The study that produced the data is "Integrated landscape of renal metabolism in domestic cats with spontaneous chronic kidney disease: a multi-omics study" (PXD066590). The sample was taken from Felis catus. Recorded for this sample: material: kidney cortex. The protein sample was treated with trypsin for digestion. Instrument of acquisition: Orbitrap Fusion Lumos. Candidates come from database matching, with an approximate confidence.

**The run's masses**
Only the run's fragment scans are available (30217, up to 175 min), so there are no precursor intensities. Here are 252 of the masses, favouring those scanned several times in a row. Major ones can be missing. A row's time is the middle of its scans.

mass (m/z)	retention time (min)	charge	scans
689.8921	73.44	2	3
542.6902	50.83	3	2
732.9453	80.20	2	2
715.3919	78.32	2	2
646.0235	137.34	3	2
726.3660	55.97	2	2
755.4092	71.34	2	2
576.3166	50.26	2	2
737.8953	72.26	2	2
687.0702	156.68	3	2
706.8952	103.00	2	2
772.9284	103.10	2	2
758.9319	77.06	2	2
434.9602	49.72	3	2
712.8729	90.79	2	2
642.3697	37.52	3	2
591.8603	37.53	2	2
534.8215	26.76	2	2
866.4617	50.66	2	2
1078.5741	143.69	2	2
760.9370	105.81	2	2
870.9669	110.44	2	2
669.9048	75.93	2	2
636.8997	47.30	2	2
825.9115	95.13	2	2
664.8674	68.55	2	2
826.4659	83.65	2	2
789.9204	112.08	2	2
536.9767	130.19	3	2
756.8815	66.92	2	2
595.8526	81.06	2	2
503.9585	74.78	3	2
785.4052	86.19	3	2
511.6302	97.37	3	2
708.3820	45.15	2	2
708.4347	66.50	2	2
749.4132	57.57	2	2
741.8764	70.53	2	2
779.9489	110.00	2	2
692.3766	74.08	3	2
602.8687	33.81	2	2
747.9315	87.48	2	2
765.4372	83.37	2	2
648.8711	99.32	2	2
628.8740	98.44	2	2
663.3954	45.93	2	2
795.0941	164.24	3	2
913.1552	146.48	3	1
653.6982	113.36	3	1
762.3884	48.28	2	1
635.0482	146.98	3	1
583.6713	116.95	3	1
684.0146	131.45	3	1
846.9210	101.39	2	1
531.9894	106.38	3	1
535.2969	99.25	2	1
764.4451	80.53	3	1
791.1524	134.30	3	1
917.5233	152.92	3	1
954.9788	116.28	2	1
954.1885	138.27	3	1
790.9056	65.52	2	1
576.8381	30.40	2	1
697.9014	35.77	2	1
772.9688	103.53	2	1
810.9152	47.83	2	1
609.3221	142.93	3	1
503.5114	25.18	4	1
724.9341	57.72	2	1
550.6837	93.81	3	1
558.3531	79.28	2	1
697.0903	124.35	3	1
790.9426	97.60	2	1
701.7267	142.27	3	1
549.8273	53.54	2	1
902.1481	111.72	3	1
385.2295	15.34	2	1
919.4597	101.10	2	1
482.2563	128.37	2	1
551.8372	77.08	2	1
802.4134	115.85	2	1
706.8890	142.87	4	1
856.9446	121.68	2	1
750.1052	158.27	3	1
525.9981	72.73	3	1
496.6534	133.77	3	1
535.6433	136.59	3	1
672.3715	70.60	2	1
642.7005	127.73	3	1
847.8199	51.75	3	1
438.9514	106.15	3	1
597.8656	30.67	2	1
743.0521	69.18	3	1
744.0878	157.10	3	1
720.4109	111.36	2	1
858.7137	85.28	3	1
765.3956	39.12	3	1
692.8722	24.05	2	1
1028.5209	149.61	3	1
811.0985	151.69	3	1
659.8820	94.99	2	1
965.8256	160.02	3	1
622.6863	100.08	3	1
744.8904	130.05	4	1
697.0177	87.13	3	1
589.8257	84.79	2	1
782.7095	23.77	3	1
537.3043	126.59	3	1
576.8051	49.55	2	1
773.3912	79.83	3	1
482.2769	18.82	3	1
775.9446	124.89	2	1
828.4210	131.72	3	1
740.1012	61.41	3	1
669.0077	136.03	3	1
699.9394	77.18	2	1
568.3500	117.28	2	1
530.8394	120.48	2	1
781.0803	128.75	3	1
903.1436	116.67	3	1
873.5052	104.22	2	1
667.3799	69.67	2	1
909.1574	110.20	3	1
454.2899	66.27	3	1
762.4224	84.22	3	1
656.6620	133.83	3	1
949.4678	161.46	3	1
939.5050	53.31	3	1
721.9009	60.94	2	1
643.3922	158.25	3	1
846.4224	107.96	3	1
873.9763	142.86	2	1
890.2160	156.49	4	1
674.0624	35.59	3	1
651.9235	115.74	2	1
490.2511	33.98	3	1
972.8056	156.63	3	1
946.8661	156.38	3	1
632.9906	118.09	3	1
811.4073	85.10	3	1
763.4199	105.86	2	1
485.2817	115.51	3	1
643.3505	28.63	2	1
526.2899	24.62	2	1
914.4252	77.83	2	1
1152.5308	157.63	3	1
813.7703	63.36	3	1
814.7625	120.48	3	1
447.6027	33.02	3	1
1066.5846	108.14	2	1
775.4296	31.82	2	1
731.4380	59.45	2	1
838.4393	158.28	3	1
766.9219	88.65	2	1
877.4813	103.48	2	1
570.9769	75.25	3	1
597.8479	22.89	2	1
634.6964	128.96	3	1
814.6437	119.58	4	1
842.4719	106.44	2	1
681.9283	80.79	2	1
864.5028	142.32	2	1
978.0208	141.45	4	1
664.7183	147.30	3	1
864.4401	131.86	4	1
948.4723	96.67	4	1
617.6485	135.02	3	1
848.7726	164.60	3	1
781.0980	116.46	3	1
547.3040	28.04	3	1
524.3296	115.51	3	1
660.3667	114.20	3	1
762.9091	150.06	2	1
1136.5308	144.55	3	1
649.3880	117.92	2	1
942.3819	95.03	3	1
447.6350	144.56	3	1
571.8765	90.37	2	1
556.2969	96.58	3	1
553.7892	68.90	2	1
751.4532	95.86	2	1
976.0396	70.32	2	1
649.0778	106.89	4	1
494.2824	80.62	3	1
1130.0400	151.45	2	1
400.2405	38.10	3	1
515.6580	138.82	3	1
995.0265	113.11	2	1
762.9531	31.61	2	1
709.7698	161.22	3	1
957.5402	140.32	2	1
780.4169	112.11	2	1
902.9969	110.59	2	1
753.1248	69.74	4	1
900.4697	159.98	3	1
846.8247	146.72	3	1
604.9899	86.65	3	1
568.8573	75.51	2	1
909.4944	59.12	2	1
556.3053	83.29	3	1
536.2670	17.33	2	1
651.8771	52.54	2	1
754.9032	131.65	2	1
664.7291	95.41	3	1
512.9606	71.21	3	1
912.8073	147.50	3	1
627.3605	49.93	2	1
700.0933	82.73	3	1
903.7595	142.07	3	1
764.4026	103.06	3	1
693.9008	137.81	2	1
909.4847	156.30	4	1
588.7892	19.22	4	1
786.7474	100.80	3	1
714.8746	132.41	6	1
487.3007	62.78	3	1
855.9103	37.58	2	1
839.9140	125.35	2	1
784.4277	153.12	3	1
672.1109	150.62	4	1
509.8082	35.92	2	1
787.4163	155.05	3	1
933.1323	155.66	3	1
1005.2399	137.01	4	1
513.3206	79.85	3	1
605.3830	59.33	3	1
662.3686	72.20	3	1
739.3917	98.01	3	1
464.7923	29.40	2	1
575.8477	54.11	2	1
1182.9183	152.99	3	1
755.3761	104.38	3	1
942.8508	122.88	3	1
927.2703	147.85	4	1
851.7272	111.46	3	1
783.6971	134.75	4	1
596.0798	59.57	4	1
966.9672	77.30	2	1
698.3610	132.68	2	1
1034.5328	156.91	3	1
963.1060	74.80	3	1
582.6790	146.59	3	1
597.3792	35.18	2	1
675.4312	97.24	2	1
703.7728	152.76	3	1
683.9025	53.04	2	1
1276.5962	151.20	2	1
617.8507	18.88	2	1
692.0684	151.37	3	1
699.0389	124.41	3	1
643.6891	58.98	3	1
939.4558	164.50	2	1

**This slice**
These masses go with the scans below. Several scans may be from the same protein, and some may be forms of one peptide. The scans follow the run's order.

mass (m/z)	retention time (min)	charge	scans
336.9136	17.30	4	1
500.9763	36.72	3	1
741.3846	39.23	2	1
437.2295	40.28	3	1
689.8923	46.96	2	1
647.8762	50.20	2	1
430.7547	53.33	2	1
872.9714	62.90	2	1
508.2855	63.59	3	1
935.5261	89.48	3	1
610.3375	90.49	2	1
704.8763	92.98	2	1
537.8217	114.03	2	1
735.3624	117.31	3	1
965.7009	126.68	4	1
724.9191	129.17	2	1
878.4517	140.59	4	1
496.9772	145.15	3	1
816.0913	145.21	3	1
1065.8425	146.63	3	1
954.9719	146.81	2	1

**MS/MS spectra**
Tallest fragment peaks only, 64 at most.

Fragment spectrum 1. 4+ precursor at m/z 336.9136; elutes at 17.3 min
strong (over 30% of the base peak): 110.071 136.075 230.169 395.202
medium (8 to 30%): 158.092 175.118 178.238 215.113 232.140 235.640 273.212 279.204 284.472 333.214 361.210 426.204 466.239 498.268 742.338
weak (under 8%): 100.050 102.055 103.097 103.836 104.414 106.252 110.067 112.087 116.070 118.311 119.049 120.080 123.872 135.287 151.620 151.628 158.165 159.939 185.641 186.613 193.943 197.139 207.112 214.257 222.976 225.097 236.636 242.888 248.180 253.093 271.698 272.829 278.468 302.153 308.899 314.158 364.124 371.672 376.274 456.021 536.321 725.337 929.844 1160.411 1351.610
Leading candidate: [+229.1629]-MHEDHAYGR - 0.99
Source protein: Sarcosine dehydrogenase (SARDH, A0ABI7VTS0)
Peak assignments: 102.055 is imm E | 110.071 is imm H | 112.087 is imm R-NH3 | 136.075 is imm Y | 158.092 is y1-NH3 | 175.118 is y1 | 215.113 is y2-NH3 | 225.097 is internal DH-CO | 230.169 is cleaved tag | 232.140 is y2 | 253.093 is internal DH | 302.153 is y5²⁺ | 314.158 is b3²⁺ | 333.214 is a1 | 361.210 is b1 | 371.672 is b4²⁺ | 395.202 is y3 | 466.239 is y4 | 498.268 is b2 | 742.338 is b4

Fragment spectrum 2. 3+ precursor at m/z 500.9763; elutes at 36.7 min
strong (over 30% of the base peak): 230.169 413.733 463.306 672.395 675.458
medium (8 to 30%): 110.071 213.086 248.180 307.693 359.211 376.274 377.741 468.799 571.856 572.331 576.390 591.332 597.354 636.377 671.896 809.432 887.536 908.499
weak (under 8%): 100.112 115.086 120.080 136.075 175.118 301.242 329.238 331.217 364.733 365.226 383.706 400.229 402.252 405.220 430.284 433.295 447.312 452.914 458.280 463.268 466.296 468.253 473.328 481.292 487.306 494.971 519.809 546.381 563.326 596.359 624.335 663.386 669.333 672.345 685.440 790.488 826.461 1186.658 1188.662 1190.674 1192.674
Leading candidate: [+229.1629]-EVRPDVISK[+229.1629] - 0.99
Source protein: Lipoyl synthase, mitochondrial (LIAS, A0ABI7YHY5)
Peak assignments: 213.086 is internal PD | 230.169 is cleaved tag | 307.693 is b3²⁺ | 331.217 is a1 | 359.211 is b1 | 376.274 is y1 | 405.220 is b5-NH3²⁺ | 413.733 is b5²⁺ | 430.284 is a2 | 458.280 is b2 | 463.268 is b6²⁺ | 463.306 is y2 | 468.253 is internal VRPD | 494.971 is parent-H2O³⁺ | 519.809 is b7²⁺ | 563.326 is b8²⁺ | 571.856 is y8²⁺ | 576.390 is y3 | 597.354 is b3-NH3 | 675.458 is y4 | 790.488 is y5 | 809.432 is b5-NH3 | 826.461 is b5 | 887.536 is y6 | 908.499 is b6-NH3

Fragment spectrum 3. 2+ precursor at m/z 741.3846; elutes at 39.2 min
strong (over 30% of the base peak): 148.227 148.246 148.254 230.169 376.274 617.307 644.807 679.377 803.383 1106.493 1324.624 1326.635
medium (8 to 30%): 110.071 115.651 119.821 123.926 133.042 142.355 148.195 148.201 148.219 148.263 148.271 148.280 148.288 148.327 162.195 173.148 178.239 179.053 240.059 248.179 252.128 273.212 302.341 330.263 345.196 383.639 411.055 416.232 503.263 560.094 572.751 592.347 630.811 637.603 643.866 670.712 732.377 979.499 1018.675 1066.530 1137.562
Leading candidate: [+229.1629]-DASNWSTDK[+229.1629] - 0.99
Source protein: Activator of Hsp90 ATPase AHSA1-like N-terminal domain-containing protein (AHSA1, A0ABI7ZSU1)
Peak assignments: 230.169 is cleaved tag | 345.196 is b1 | 376.274 is y1 | 416.232 is b2 | 503.263 is b3 | 592.347 is y3 | 617.307 is b4 | 679.377 is y4 | 732.377 is parent-H2O²⁺ | 803.383 is b5 | 979.499 is y6 | 1066.530 is y7 | 1106.493 is b8 | 1137.562 is y8

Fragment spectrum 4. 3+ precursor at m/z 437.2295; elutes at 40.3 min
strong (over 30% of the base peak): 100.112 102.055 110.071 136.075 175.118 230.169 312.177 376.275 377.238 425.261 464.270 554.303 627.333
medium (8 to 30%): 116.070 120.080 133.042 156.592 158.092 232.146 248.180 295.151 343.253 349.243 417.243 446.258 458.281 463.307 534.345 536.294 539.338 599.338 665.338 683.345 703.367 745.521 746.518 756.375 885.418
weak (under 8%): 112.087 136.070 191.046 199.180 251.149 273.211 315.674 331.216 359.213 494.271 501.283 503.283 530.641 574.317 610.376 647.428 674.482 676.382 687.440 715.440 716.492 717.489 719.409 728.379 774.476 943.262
Leading candidate: [+229.1629]-FSYEELHR - 0.99
Source protein: Mitochondrial glutathione transporter SLC25A40 (PACC1, A0ABI7ZA57)
Peak assignments: 102.055 is imm E | 110.071 is imm H | 112.087 is imm R-NH3 | 120.080 is imm F | 136.075 is imm Y | 156.592 is y2²⁺ | 158.092 is y1-NH3 | 175.118 is y1 | 230.169 is cleaved tag | 251.149 is internal LH | 295.151 is y2-NH3 | 312.177 is y2 | 349.243 is a1 | 377.238 is b1 | 425.261 is y3 | 446.258 is b2-H2O | 464.270 is b2 | 536.294 is y4-H2O | 554.303 is y4 | 599.338 is a3 | 627.333 is b3 | 665.338 is y5-H2O | 683.345 is y5 | 728.379 is a4 | 756.375 is b4 | 885.418 is b5

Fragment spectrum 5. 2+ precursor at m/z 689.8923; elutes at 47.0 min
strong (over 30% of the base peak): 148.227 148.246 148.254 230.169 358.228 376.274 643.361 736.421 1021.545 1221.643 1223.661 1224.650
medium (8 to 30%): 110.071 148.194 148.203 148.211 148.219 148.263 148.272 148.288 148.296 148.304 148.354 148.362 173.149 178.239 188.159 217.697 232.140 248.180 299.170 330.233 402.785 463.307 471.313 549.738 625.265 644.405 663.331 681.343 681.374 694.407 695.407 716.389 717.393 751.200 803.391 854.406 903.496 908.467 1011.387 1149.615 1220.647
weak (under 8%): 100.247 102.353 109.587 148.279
Leading candidate: [+229.1629]-QLGDC[+57.0215]ISK[+229.1629] - 0.99
Source protein: CD166 antigen (ALCAM, A0ABI7X3W5)
Peak assignments: 230.169 is cleaved tag | 330.233 is a1 | 358.228 is b1 | 376.274 is y1 | 463.307 is y2 | 471.313 is b2 | 643.361 is b4 | 681.374 is parent-NH3²⁺ | 736.421 is y4 | 803.391 is b5 | 908.467 is y6 | 1021.545 is y7

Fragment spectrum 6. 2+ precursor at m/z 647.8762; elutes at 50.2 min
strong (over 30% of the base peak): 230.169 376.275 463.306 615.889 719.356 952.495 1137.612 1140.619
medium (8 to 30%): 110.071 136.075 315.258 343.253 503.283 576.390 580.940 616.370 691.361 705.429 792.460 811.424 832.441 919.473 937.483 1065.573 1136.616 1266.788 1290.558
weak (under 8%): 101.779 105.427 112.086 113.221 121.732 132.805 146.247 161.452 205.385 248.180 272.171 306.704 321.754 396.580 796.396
Leading candidate: [+229.1629]-LC[+57.0215]SEISK[+229.1629] - 0.99
Source protein: Aminoglycoside phosphotransferase domain-containing protein (ACAD10, A0ABI8ACX2)
Peak assignments: 230.169 is cleaved tag | 315.258 is a1 | 343.253 is b1 | 376.275 is y1 | 463.306 is y2 | 503.283 is b2 | 576.390 is y3 | 691.361 is a4 | 705.429 is y4 | 719.356 is b4 | 792.460 is y5 | 832.441 is b5 | 919.473 is b6 | 952.495 is y6

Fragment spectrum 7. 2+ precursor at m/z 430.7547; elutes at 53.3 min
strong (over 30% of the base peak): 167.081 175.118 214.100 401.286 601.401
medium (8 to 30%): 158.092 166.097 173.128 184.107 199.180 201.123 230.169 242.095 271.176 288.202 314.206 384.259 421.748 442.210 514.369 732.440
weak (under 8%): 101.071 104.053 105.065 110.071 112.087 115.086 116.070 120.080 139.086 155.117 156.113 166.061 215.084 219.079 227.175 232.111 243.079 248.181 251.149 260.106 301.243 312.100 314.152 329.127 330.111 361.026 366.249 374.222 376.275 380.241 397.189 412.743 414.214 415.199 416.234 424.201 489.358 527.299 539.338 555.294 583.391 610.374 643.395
Leading candidate: no confident match

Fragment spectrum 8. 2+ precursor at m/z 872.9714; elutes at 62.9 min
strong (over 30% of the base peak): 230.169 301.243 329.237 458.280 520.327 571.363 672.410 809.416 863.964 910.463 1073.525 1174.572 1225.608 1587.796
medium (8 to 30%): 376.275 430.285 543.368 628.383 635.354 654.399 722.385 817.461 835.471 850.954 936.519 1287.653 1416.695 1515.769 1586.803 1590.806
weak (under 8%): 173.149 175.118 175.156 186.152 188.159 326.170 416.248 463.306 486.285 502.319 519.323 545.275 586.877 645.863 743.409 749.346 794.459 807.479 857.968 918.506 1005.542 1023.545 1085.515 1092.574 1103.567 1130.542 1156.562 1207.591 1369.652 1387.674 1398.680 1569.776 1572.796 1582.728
Leading candidate: [+229.1629]-VEITYTSSDGSK[+229.1629] - 0.99
Source protein: Isocitrate dehydrogenase [NADP] (IDH1, A0ABI7YFB6)
Peak assignments: 230.169 is cleaved tag | 301.243 is a1 | 329.237 is b1 | 376.275 is y1 | 430.285 is a2 | 458.280 is b2 | 463.306 is y2 | 502.319 is y3-H2O | 520.327 is y3 | 543.368 is a3 | 571.363 is b3 | 635.354 is y4 | 654.399 is b4-H2O | 672.410 is b4 | 722.385 is y5 | 807.479 is a5 | 809.416 is y6 | 817.461 is b5-H2O | 835.471 is b5 | 863.964 is parent-H2O²⁺ | 910.463 is y7 | 918.506 is b6-H2O | 936.519 is b6 | 1005.542 is b7-H2O | 1023.545 is b7 | 1073.525 is y8 | 1092.574 is b8-H2O | 1156.562 is y9-H2O | 1174.572 is y9 | 1207.591 is b9-H2O | 1225.608 is b9 | 1287.653 is y10 | 1369.652 is b11 | 1398.680 is y11-H2O | 1416.695 is y11

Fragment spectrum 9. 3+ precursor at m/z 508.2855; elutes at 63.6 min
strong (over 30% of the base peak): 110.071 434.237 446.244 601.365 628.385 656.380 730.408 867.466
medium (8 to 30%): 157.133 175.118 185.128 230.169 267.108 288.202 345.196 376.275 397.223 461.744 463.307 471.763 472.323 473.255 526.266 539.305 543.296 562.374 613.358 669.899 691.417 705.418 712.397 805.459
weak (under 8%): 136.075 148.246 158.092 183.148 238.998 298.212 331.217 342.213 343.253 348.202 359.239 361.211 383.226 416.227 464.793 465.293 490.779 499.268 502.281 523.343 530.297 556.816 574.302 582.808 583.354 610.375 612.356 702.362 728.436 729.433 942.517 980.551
Leading candidate: [+229.1629]-TDPLHEELLAR - 0.99
Source protein: Sarcosine dehydrogenase (SARDH, A0ABI7VTS0)
Peak assignments: 110.071 is imm H | 157.133 is internal LA-CO | 158.092 is y1-NH3 | 175.118 is y1 | 185.128 is internal LA | 230.169 is cleaved tag | 267.108 is internal HE | 298.212 is internal LLA | 331.217 is b1 | 342.213 is y3-NH3 | 348.202 is internal PLH | 359.239 is y3 | 397.223 is b5²⁺ | 434.237 is y7²⁺ | 446.244 is b2 | 461.744 is b6²⁺ | 472.323 is y4 | 490.779 is y8²⁺ | 502.281 is parent-H2O³⁺ | 526.266 is b7²⁺ | 530.297 is y9-H2O²⁺ | 539.305 is y9²⁺ | 543.296 is b3 | 582.808 is b8²⁺ | 583.354 is y5-H2O | 601.365 is y5 | 628.385 is a4 | 656.380 is b4 | 712.397 is y6-H2O | 730.408 is y6 | 867.466 is y7 | 980.551 is y8

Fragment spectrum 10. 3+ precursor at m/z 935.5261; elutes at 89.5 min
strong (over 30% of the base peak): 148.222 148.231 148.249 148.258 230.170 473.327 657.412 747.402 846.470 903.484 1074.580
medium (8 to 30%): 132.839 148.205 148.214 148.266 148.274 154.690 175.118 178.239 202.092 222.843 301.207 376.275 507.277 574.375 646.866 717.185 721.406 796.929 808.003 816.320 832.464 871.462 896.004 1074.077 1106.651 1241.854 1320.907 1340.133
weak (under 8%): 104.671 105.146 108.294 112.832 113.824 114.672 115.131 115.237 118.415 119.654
Leading candidate: [+229.1629]-K[+229.1629]YEDREVDVVVLEDPSPK[+229.1629] - 0.90
Source protein: Amine oxidase (AOC1, A0ABI7XRB1)
Peak assignments: 230.170 is cleaved tag | 376.275 is y1 | 473.327 is y2 | 657.412 is y4 | 747.402 is b8²⁺ | 796.929 is b9²⁺ | 846.470 is b10²⁺ | 896.004 is b11²⁺ | 1074.580 is b14²⁺

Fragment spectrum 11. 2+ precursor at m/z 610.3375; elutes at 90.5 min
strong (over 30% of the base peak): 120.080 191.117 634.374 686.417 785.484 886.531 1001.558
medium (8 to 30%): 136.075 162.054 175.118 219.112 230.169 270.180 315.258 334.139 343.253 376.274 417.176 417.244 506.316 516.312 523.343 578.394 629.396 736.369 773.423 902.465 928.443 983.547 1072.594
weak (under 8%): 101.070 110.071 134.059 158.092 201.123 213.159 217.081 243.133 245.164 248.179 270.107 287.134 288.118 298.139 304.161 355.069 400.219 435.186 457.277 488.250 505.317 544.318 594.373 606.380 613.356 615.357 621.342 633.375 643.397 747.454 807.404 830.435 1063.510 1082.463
Leading candidate: FADTVGLVIER - 0.99
Source protein: 3-hydroxyanthranilate 3,4-dioxygenase (HAAO, A0ABI7XLV2)
Peak assignments: 120.080 is imm F | 158.092 is y1-NH3 | 175.118 is y1 | 191.117 is a2 | 201.123 is internal TV | 213.159 is internal LV | 217.081 is internal DT | 219.112 is b2 | 243.133 is internal IE | 270.107 is internal ADT-H2O | 270.180 is internal VGL | 287.134 is y2-NH3 | 288.118 is internal ADT | 304.161 is y2 | 334.139 is b3 | 400.219 is y3-NH3 | 417.176 is b4-H2O | 417.244 is y3 | 435.186 is b4 | 516.312 is y4 | 629.396 is y5 | 686.417 is y6 | 785.484 is y7 | 886.531 is y8 | 983.547 is y9-H2O | 1001.558 is y9 | 1072.594 is y10

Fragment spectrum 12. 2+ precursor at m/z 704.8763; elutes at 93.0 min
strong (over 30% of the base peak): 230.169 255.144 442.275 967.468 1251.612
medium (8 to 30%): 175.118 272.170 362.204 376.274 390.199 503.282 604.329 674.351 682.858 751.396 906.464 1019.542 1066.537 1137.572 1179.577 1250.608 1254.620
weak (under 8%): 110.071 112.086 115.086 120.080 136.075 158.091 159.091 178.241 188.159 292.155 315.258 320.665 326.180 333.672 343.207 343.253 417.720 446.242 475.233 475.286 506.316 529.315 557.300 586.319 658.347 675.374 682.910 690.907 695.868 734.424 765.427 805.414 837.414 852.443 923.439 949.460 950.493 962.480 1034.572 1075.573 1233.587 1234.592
Leading candidate: [+229.1629]-C[+57.0215]LTFTDVAPR - 0.99
Source protein: Amine oxidase (AOC1, A0ABI7XRB1)
Peak assignments: 112.086 is imm R-NH3 | 120.080 is imm F | 158.091 is y1-NH3 | 175.118 is y1 | 230.169 is cleaved tag | 255.144 is y2-NH3 | 272.170 is y2 | 326.180 is y3-NH3 | 343.207 is y3 | 362.204 is a1 | 390.199 is b1 | 442.275 is y4 | 475.286 is a2 | 503.282 is b2 | 557.300 is y5 | 586.319 is b3-H2O | 604.329 is b3 | 658.347 is y6 | 695.868 is parent-H2O²⁺ | 751.396 is b4 | 805.414 is y7 | 852.443 is b5 | 906.464 is y8 | 949.460 is b6-H2O | 967.468 is b6 | 1019.542 is y9 | 1066.537 is b7 | 1137.572 is b8

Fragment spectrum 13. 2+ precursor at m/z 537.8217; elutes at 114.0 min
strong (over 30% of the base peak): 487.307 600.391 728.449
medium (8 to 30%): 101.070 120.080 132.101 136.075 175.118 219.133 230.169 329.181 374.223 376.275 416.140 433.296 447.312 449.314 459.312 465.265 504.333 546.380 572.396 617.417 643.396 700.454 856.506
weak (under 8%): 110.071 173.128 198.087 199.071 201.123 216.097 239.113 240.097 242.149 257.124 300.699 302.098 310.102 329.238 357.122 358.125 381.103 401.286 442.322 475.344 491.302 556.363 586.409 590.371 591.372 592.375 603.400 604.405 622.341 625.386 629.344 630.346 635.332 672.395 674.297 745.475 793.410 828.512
Leading candidate: [+229.1629]-GSLLQQSL - 0.99
Source protein: Mitochondrial import inner membrane translocase subunit TIM23 (LOC101094135, A0ABI7WRA7)
Peak assignments: 101.070 is imm Q | 132.101 is y1 | 198.087 is internal QS-H2O | 201.123 is y2-H2O | 216.097 is internal QS | 219.133 is y2 | 230.169 is cleaved tag | 242.149 is internal LQ | 257.124 is internal QQ | 329.181 is y3-H2O | 374.223 is b2 | 459.312 is a3 | 487.307 is b3 | 572.396 is a4 | 600.391 is b4 | 700.454 is a5 | 728.449 is b5 | 828.512 is a6 | 856.506 is b6

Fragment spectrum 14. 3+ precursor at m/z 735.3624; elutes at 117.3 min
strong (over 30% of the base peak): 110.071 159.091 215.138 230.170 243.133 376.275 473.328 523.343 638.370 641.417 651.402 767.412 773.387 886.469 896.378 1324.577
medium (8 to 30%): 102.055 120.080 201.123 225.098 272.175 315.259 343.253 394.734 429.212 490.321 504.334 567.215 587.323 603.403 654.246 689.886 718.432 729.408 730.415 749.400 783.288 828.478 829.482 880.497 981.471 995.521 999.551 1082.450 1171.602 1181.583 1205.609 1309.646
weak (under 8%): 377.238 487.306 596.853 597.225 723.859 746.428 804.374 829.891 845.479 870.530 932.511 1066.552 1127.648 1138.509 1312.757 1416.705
Leading candidate: IEWLESHQDADIEDFK[+229.1629] - 0.99
Source protein: 78 kDa glucose-regulated protein (HSPA5, A0ABI7ZXH2)
Peak assignments: 102.055 is imm E | 110.071 is imm H | 120.080 is imm F | 159.091 is imm W | 215.138 is a2 | 225.098 is internal SH | 230.170 is cleaved tag | 243.133 is b2 | 376.275 is y1 | 429.212 is b3 | 523.343 is y2 | 638.370 is y3 | 723.859 is y10²⁺ | 749.400 is y4-H2O | 767.412 is y4 | 880.497 is y5 | 981.471 is y14²⁺ | 995.521 is y6 | 1066.552 is y7 | 1138.509 is b9 | 1181.583 is y8 | 1309.646 is y9 | 1324.577 is b11

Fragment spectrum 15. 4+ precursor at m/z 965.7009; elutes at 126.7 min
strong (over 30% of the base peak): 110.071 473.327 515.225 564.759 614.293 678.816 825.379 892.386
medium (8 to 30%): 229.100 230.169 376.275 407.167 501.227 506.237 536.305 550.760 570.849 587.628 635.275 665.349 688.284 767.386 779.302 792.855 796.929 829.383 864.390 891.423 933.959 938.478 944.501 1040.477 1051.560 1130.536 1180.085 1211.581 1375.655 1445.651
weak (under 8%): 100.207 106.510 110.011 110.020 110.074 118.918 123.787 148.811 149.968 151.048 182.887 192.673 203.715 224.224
Leading candidate: [+229.1629]-DC[+57.0215]NC[+57.0215]LHVVEPMPVPGHDVEAYC[+57.0215]LLC[+57.0215]EC[+57.0215]K[+229.1629] - 0.99
Source protein: Transmembrane protein 9 (TMEM9, A0ABI7W626)
Peak assignments: 110.071 is imm H | 229.100 is internal PM | 230.169 is cleaved tag | 376.275 is y1 | 407.167 is internal PGHD | 506.237 is internal PGHDV | 515.225 is b6²⁺ | 536.305 is y2 | 564.759 is b7²⁺ | 614.293 is b8²⁺ | 635.275 is internal PGHDVE | 665.349 is y3 | 678.816 is b9²⁺ | 779.302 is b4 | 792.855 is b11²⁺ | 825.379 is y4 | 829.383 is b20³⁺ | 864.390 is a5 | 892.386 is b5 | 1040.477 is y15²⁺ | 1211.581 is y7

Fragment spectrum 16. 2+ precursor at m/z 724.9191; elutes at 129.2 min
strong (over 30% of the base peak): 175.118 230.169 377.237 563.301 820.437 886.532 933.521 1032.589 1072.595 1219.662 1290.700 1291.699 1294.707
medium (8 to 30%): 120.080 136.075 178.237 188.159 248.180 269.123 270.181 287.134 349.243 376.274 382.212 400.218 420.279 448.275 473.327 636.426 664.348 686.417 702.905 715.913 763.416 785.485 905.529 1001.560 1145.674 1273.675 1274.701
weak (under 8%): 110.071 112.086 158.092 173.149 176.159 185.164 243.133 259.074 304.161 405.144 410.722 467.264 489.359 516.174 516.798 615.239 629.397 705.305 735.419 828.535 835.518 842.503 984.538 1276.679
Compared with scan 11, the neutral mass is about 229.16 Da heavier. Shared peaks include scan 11's y1, y2, y5, y6, y7, y8, y9 and y10. Shifted by that mass: scan 11's b2 to 448.275, b3 to 563.301, b4 to 664.348.
Leading candidate: [+229.1629]-FADTVGLVIER - 0.99
Source protein: 3-hydroxyanthranilate 3,4-dioxygenase (HAAO, A0ABI7XLV2)
Peak assignments: 112.086 is imm R-NH3 | 120.080 is imm F | 158.092 is y1-NH3 | 175.118 is y1 | 230.169 is cleaved tag | 243.133 is internal IE | 270.181 is internal VGL | 287.134 is y2-NH3 | 304.161 is y2 | 349.243 is a1 | 377.237 is b1 | 400.218 is y3-NH3 | 420.279 is a2 | 448.275 is b2 | 563.301 is b3 | 629.397 is y5 | 664.348 is b4 | 686.417 is y6 | 715.913 is parent-H2O²⁺ | 735.419 is a5 | 763.416 is b5 | 785.485 is y7 | 820.437 is b6 | 886.532 is y8 | 905.529 is a7 | 933.521 is b7 | 984.538 is y9-NH3 | 1001.560 is y9 | 1032.589 is b8 | 1072.595 is y10 | 1145.674 is b9

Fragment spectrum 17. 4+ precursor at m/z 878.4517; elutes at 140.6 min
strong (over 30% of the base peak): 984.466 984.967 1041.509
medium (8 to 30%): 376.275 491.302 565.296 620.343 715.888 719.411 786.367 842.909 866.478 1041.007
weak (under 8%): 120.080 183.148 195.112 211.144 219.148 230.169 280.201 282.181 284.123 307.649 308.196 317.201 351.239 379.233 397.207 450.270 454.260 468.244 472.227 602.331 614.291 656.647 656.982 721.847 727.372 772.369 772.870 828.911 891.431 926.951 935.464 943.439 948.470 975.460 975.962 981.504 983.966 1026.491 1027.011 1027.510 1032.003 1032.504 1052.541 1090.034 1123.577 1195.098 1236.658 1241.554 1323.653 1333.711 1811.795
Leading candidate: [+229.1629]-SHC[+57.0215]ISEVERDELPADLPPLAADFVEDK[+229.1629] - 0.75
Peak assignments: 120.080 is imm F | 183.148 is internal LP-CO | 195.112 is internal PP | 211.144 is internal LP | 230.169 is cleaved tag | 282.181 is internal LPA | 284.123 is internal PAD | 307.649 is b3²⁺ | 308.196 is internal LPP | 317.201 is b1 | 376.275 is y1 | 379.233 is internal PPLA | 397.207 is internal LPAD | 450.270 is internal PPLAA | 454.260 is b2 | 468.244 is internal PLAAD | 472.227 is b6²⁺ | 491.302 is y2 | 565.296 is internal PPLAAD | 602.331 is y3-H2O | 614.291 is b3 | 620.343 is y3 | 656.647 is b15³⁺ | 656.982 is b15³⁺ iso1 | 715.888 is y11²⁺ | 719.411 is y4 | 721.847 is b10²⁺ | 727.372 is b4 | 786.367 is b11²⁺ | 842.909 is b12²⁺ | 866.478 is y5 | 891.431 is b13²⁺ | 926.951 is b14²⁺ | 943.439 is b6 | 975.460 is b15-H2O²⁺ | 975.962 is b15-NH3²⁺ | 981.504 is y6 | 984.466 is b15²⁺ | 984.967 is b15²⁺ iso1 | 1032.003 is b16-H2O²⁺ | 1032.504 is b16-NH3²⁺ | 1041.007 is b16²⁺ | 1041.509 is b16²⁺ iso1 | 1052.541 is y7 | 1123.577 is y8 | 1236.658 is y9 | 1333.711 is y10

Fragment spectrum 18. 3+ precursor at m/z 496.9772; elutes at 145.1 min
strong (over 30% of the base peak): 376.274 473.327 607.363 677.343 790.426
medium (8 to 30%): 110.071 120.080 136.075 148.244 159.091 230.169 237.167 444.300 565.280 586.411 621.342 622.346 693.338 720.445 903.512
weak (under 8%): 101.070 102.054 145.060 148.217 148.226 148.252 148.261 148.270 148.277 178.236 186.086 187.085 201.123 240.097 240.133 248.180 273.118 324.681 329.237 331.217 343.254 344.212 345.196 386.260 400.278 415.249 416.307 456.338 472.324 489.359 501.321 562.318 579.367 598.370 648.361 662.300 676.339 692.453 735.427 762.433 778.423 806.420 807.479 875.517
Leading candidate: [+229.1629]-NAFDLLLPK[+229.1629] - 0.99
Source protein: Adenylosuccinate lyase (ADSL, A0ABI8ADP7)
Peak assignments: 120.080 is imm F | 230.169 is cleaved tag | 237.167 is y2²⁺ | 344.212 is b1 | 376.274 is y1 | 415.249 is b2 | 473.327 is y2 | 562.318 is b3 | 586.411 is y3 | 677.343 is b4 | 762.433 is a5 | 790.426 is b5 | 875.517 is a6 | 903.512 is b6

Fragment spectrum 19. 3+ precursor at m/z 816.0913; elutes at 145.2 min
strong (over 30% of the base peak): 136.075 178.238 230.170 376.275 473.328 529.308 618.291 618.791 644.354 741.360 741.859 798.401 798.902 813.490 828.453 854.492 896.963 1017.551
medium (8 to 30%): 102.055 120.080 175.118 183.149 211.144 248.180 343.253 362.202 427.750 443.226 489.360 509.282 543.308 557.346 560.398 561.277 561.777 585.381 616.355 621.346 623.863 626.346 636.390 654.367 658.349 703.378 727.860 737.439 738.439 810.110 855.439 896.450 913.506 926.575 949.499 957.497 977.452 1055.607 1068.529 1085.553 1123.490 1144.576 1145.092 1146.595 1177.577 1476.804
Leading candidate: [+229.1629]-GGAQTPLYC[+57.0215]ALQEGIEPLSGR - 0.99
Source protein: Dehydrogenase/reductase 13 (DHRS13, A0ABI8AM45)
Peak assignments: 102.055 is imm E | 136.075 is imm Y | 175.118 is y1 | 230.170 is cleaved tag | 529.308 is y5 | 543.308 is b4 | 616.355 is a5 | 626.346 is b5-H2O | 644.354 is b5 | 658.349 is y6 | 828.453 is y8 | 854.492 is b7 | 957.497 is y9 | 1017.551 is b8 | 1068.529 is y10-NH3 | 1085.553 is y10 | 1177.577 is b9

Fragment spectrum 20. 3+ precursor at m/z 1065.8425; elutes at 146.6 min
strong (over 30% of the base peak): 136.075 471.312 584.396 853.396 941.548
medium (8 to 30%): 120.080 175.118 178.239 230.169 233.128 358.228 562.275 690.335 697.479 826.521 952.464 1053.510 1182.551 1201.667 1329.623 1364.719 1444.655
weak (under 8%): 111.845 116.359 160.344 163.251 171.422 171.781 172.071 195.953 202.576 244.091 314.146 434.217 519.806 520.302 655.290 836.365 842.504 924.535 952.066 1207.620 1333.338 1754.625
Leading candidate: [+229.1629]-QLIIEDPYYGNESDFETVYQQC[+57.0215]VR - 0.99
Source protein: Low molecular weight phosphotyrosine protein phosphatase (A0ABI7VTE2)
Peak assignments: 120.080 is imm F | 136.075 is imm Y | 172.071 is internal GN | 175.118 is y1 | 230.169 is cleaved tag | 244.091 is internal NE | 358.228 is b1 | 434.217 is y3 | 471.312 is b2 | 562.275 is y4 | 584.396 is b3 | 690.335 is y5 | 697.479 is b4 | 826.521 is b5 | 836.365 is y6-NH3 | 853.396 is y6 | 941.548 is b6 | 952.464 is y7 | 1053.510 is y8 | 1182.551 is y9 | 1201.667 is b8 | 1329.623 is y10 | 1364.719 is b9 | 1444.655 is y11

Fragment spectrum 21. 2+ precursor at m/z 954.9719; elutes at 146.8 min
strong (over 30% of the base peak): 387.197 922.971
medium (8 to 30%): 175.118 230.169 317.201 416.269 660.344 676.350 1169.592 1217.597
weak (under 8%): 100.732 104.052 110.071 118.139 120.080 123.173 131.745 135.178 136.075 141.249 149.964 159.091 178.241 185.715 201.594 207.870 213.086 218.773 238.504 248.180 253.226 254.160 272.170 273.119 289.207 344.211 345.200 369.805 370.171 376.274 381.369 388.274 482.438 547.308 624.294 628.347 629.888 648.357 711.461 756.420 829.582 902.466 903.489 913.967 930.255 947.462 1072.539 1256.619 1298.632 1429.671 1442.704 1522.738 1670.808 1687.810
Leading candidate: [+229.1629]-SVMEPM[+15.9949]SLEAWLDR - 0.98
Source protein: 3-hydroxyanthranilate 3,4-dioxygenase (HAAO, A0ABI7XLV2)
Peak assignments: 104.052 is imm M | 159.091 is imm W | 175.118 is y1 | 230.169 is cleaved tag | 273.119 is y2-NH3 | 289.207 is a1 | 317.201 is b1 | 388.274 is a2 | 416.269 is b2 | 547.308 is b3 | 648.357 is a4 | 660.344 is y5 | 676.350 is b4 | 902.466 is y7 | 922.971 is parent-CH4SO²⁺ | 1072.539 is y9-CH4SO | 1169.592 is y10-CH4SO | 1298.632 is y11-CH4SO | 1429.671 is y12-CH4SO | 1442.704 is b11-CH4SO

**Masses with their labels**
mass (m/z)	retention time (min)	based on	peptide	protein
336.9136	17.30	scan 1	[+229.1629]-MHEDHAYGR	SARDH
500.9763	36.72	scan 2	[+229.1629]-EVRPDVISK[+229.1629]	LIAS
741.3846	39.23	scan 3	[+229.1629]-DASNWSTDK[+229.1629]	AHSA1
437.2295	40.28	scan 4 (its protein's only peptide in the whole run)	[+229.1629]-FSYEELHR	PACC1 (rests on one peptide)
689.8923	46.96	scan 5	[+229.1629]-QLGDC[+57.0215]ISK[+229.1629]	ALCAM
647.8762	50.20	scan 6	[+229.1629]-LC[+57.0215]SEISK[+229.1629]	ACAD10
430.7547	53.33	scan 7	unassigned	-
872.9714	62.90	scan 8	[+229.1629]-VEITYTSSDGSK[+229.1629]	IDH1
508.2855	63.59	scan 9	[+229.1629]-TDPLHEELLAR	SARDH
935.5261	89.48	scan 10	[+229.1629]-K[+229.1629]YEDREVDVVVLEDPSPK[+229.1629]	AOC1
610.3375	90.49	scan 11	FADTVGLVIER	HAAO
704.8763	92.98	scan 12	[+229.1629]-C[+57.0215]LTFTDVAPR	AOC1
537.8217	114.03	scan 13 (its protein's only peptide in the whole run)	[+229.1629]-GSLLQQSL	Mitochondrial import inner membrane translocase subunit TIM23 (A0ABI7WRA7) (rests on one peptide)
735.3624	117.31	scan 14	IEWLESHQDADIEDFK[+229.1629]	HSPA5
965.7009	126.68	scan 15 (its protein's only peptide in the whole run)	[+229.1629]-DC[+57.0215]NC[+57.0215]LHVVEPMPVPGHDVEAYC[+57.0215]LLC[+57.0215]EC[+57.0215]K[+229.1629]	TMEM9 (rests on one peptide)
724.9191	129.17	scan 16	[+229.1629]-FADTVGLVIER	HAAO
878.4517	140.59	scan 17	[+229.1629]-SHC[+57.0215]ISEVERDELPADLPPLAADFVEDK[+229.1629] (uncertain)	-
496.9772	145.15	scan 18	[+229.1629]-NAFDLLLPK[+229.1629]	ADSL
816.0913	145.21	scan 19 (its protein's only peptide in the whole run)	[+229.1629]-GGAQTPLYC[+57.0215]ALQEGIEPLSGR	DHRS13 (rests on one peptide)
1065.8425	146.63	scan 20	[+229.1629]-QLIIEDPYYGNESDFETVYQQC[+57.0215]VR	Low molecular weight phosphotyrosine protein phosphatase (A0ABI7VTE2)
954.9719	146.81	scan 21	[+229.1629]-SVMEPM[+15.9949]SLEAWLDR	HAAO

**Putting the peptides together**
- Scans 1 and 9: 2 peptides of Sarcosine dehydrogenase (SARDH, A0ABI7VTS0). These scans cover residues 555-565 and 602-610 of its 988 residues.
- Scans 10 and 12: 2 peptides of Amine oxidase (AOC1, A0ABI7XRB1). These scans cover residues 186-195 and 257-274 of its 757 residues.
- Scans 11, 16 and 21: 2 peptides of 3-hydroxyanthranilate 3,4-dioxygenase (HAAO, A0ABI7XLV2). These scans cover residues 96-106 and 176-189 of its 261 residues.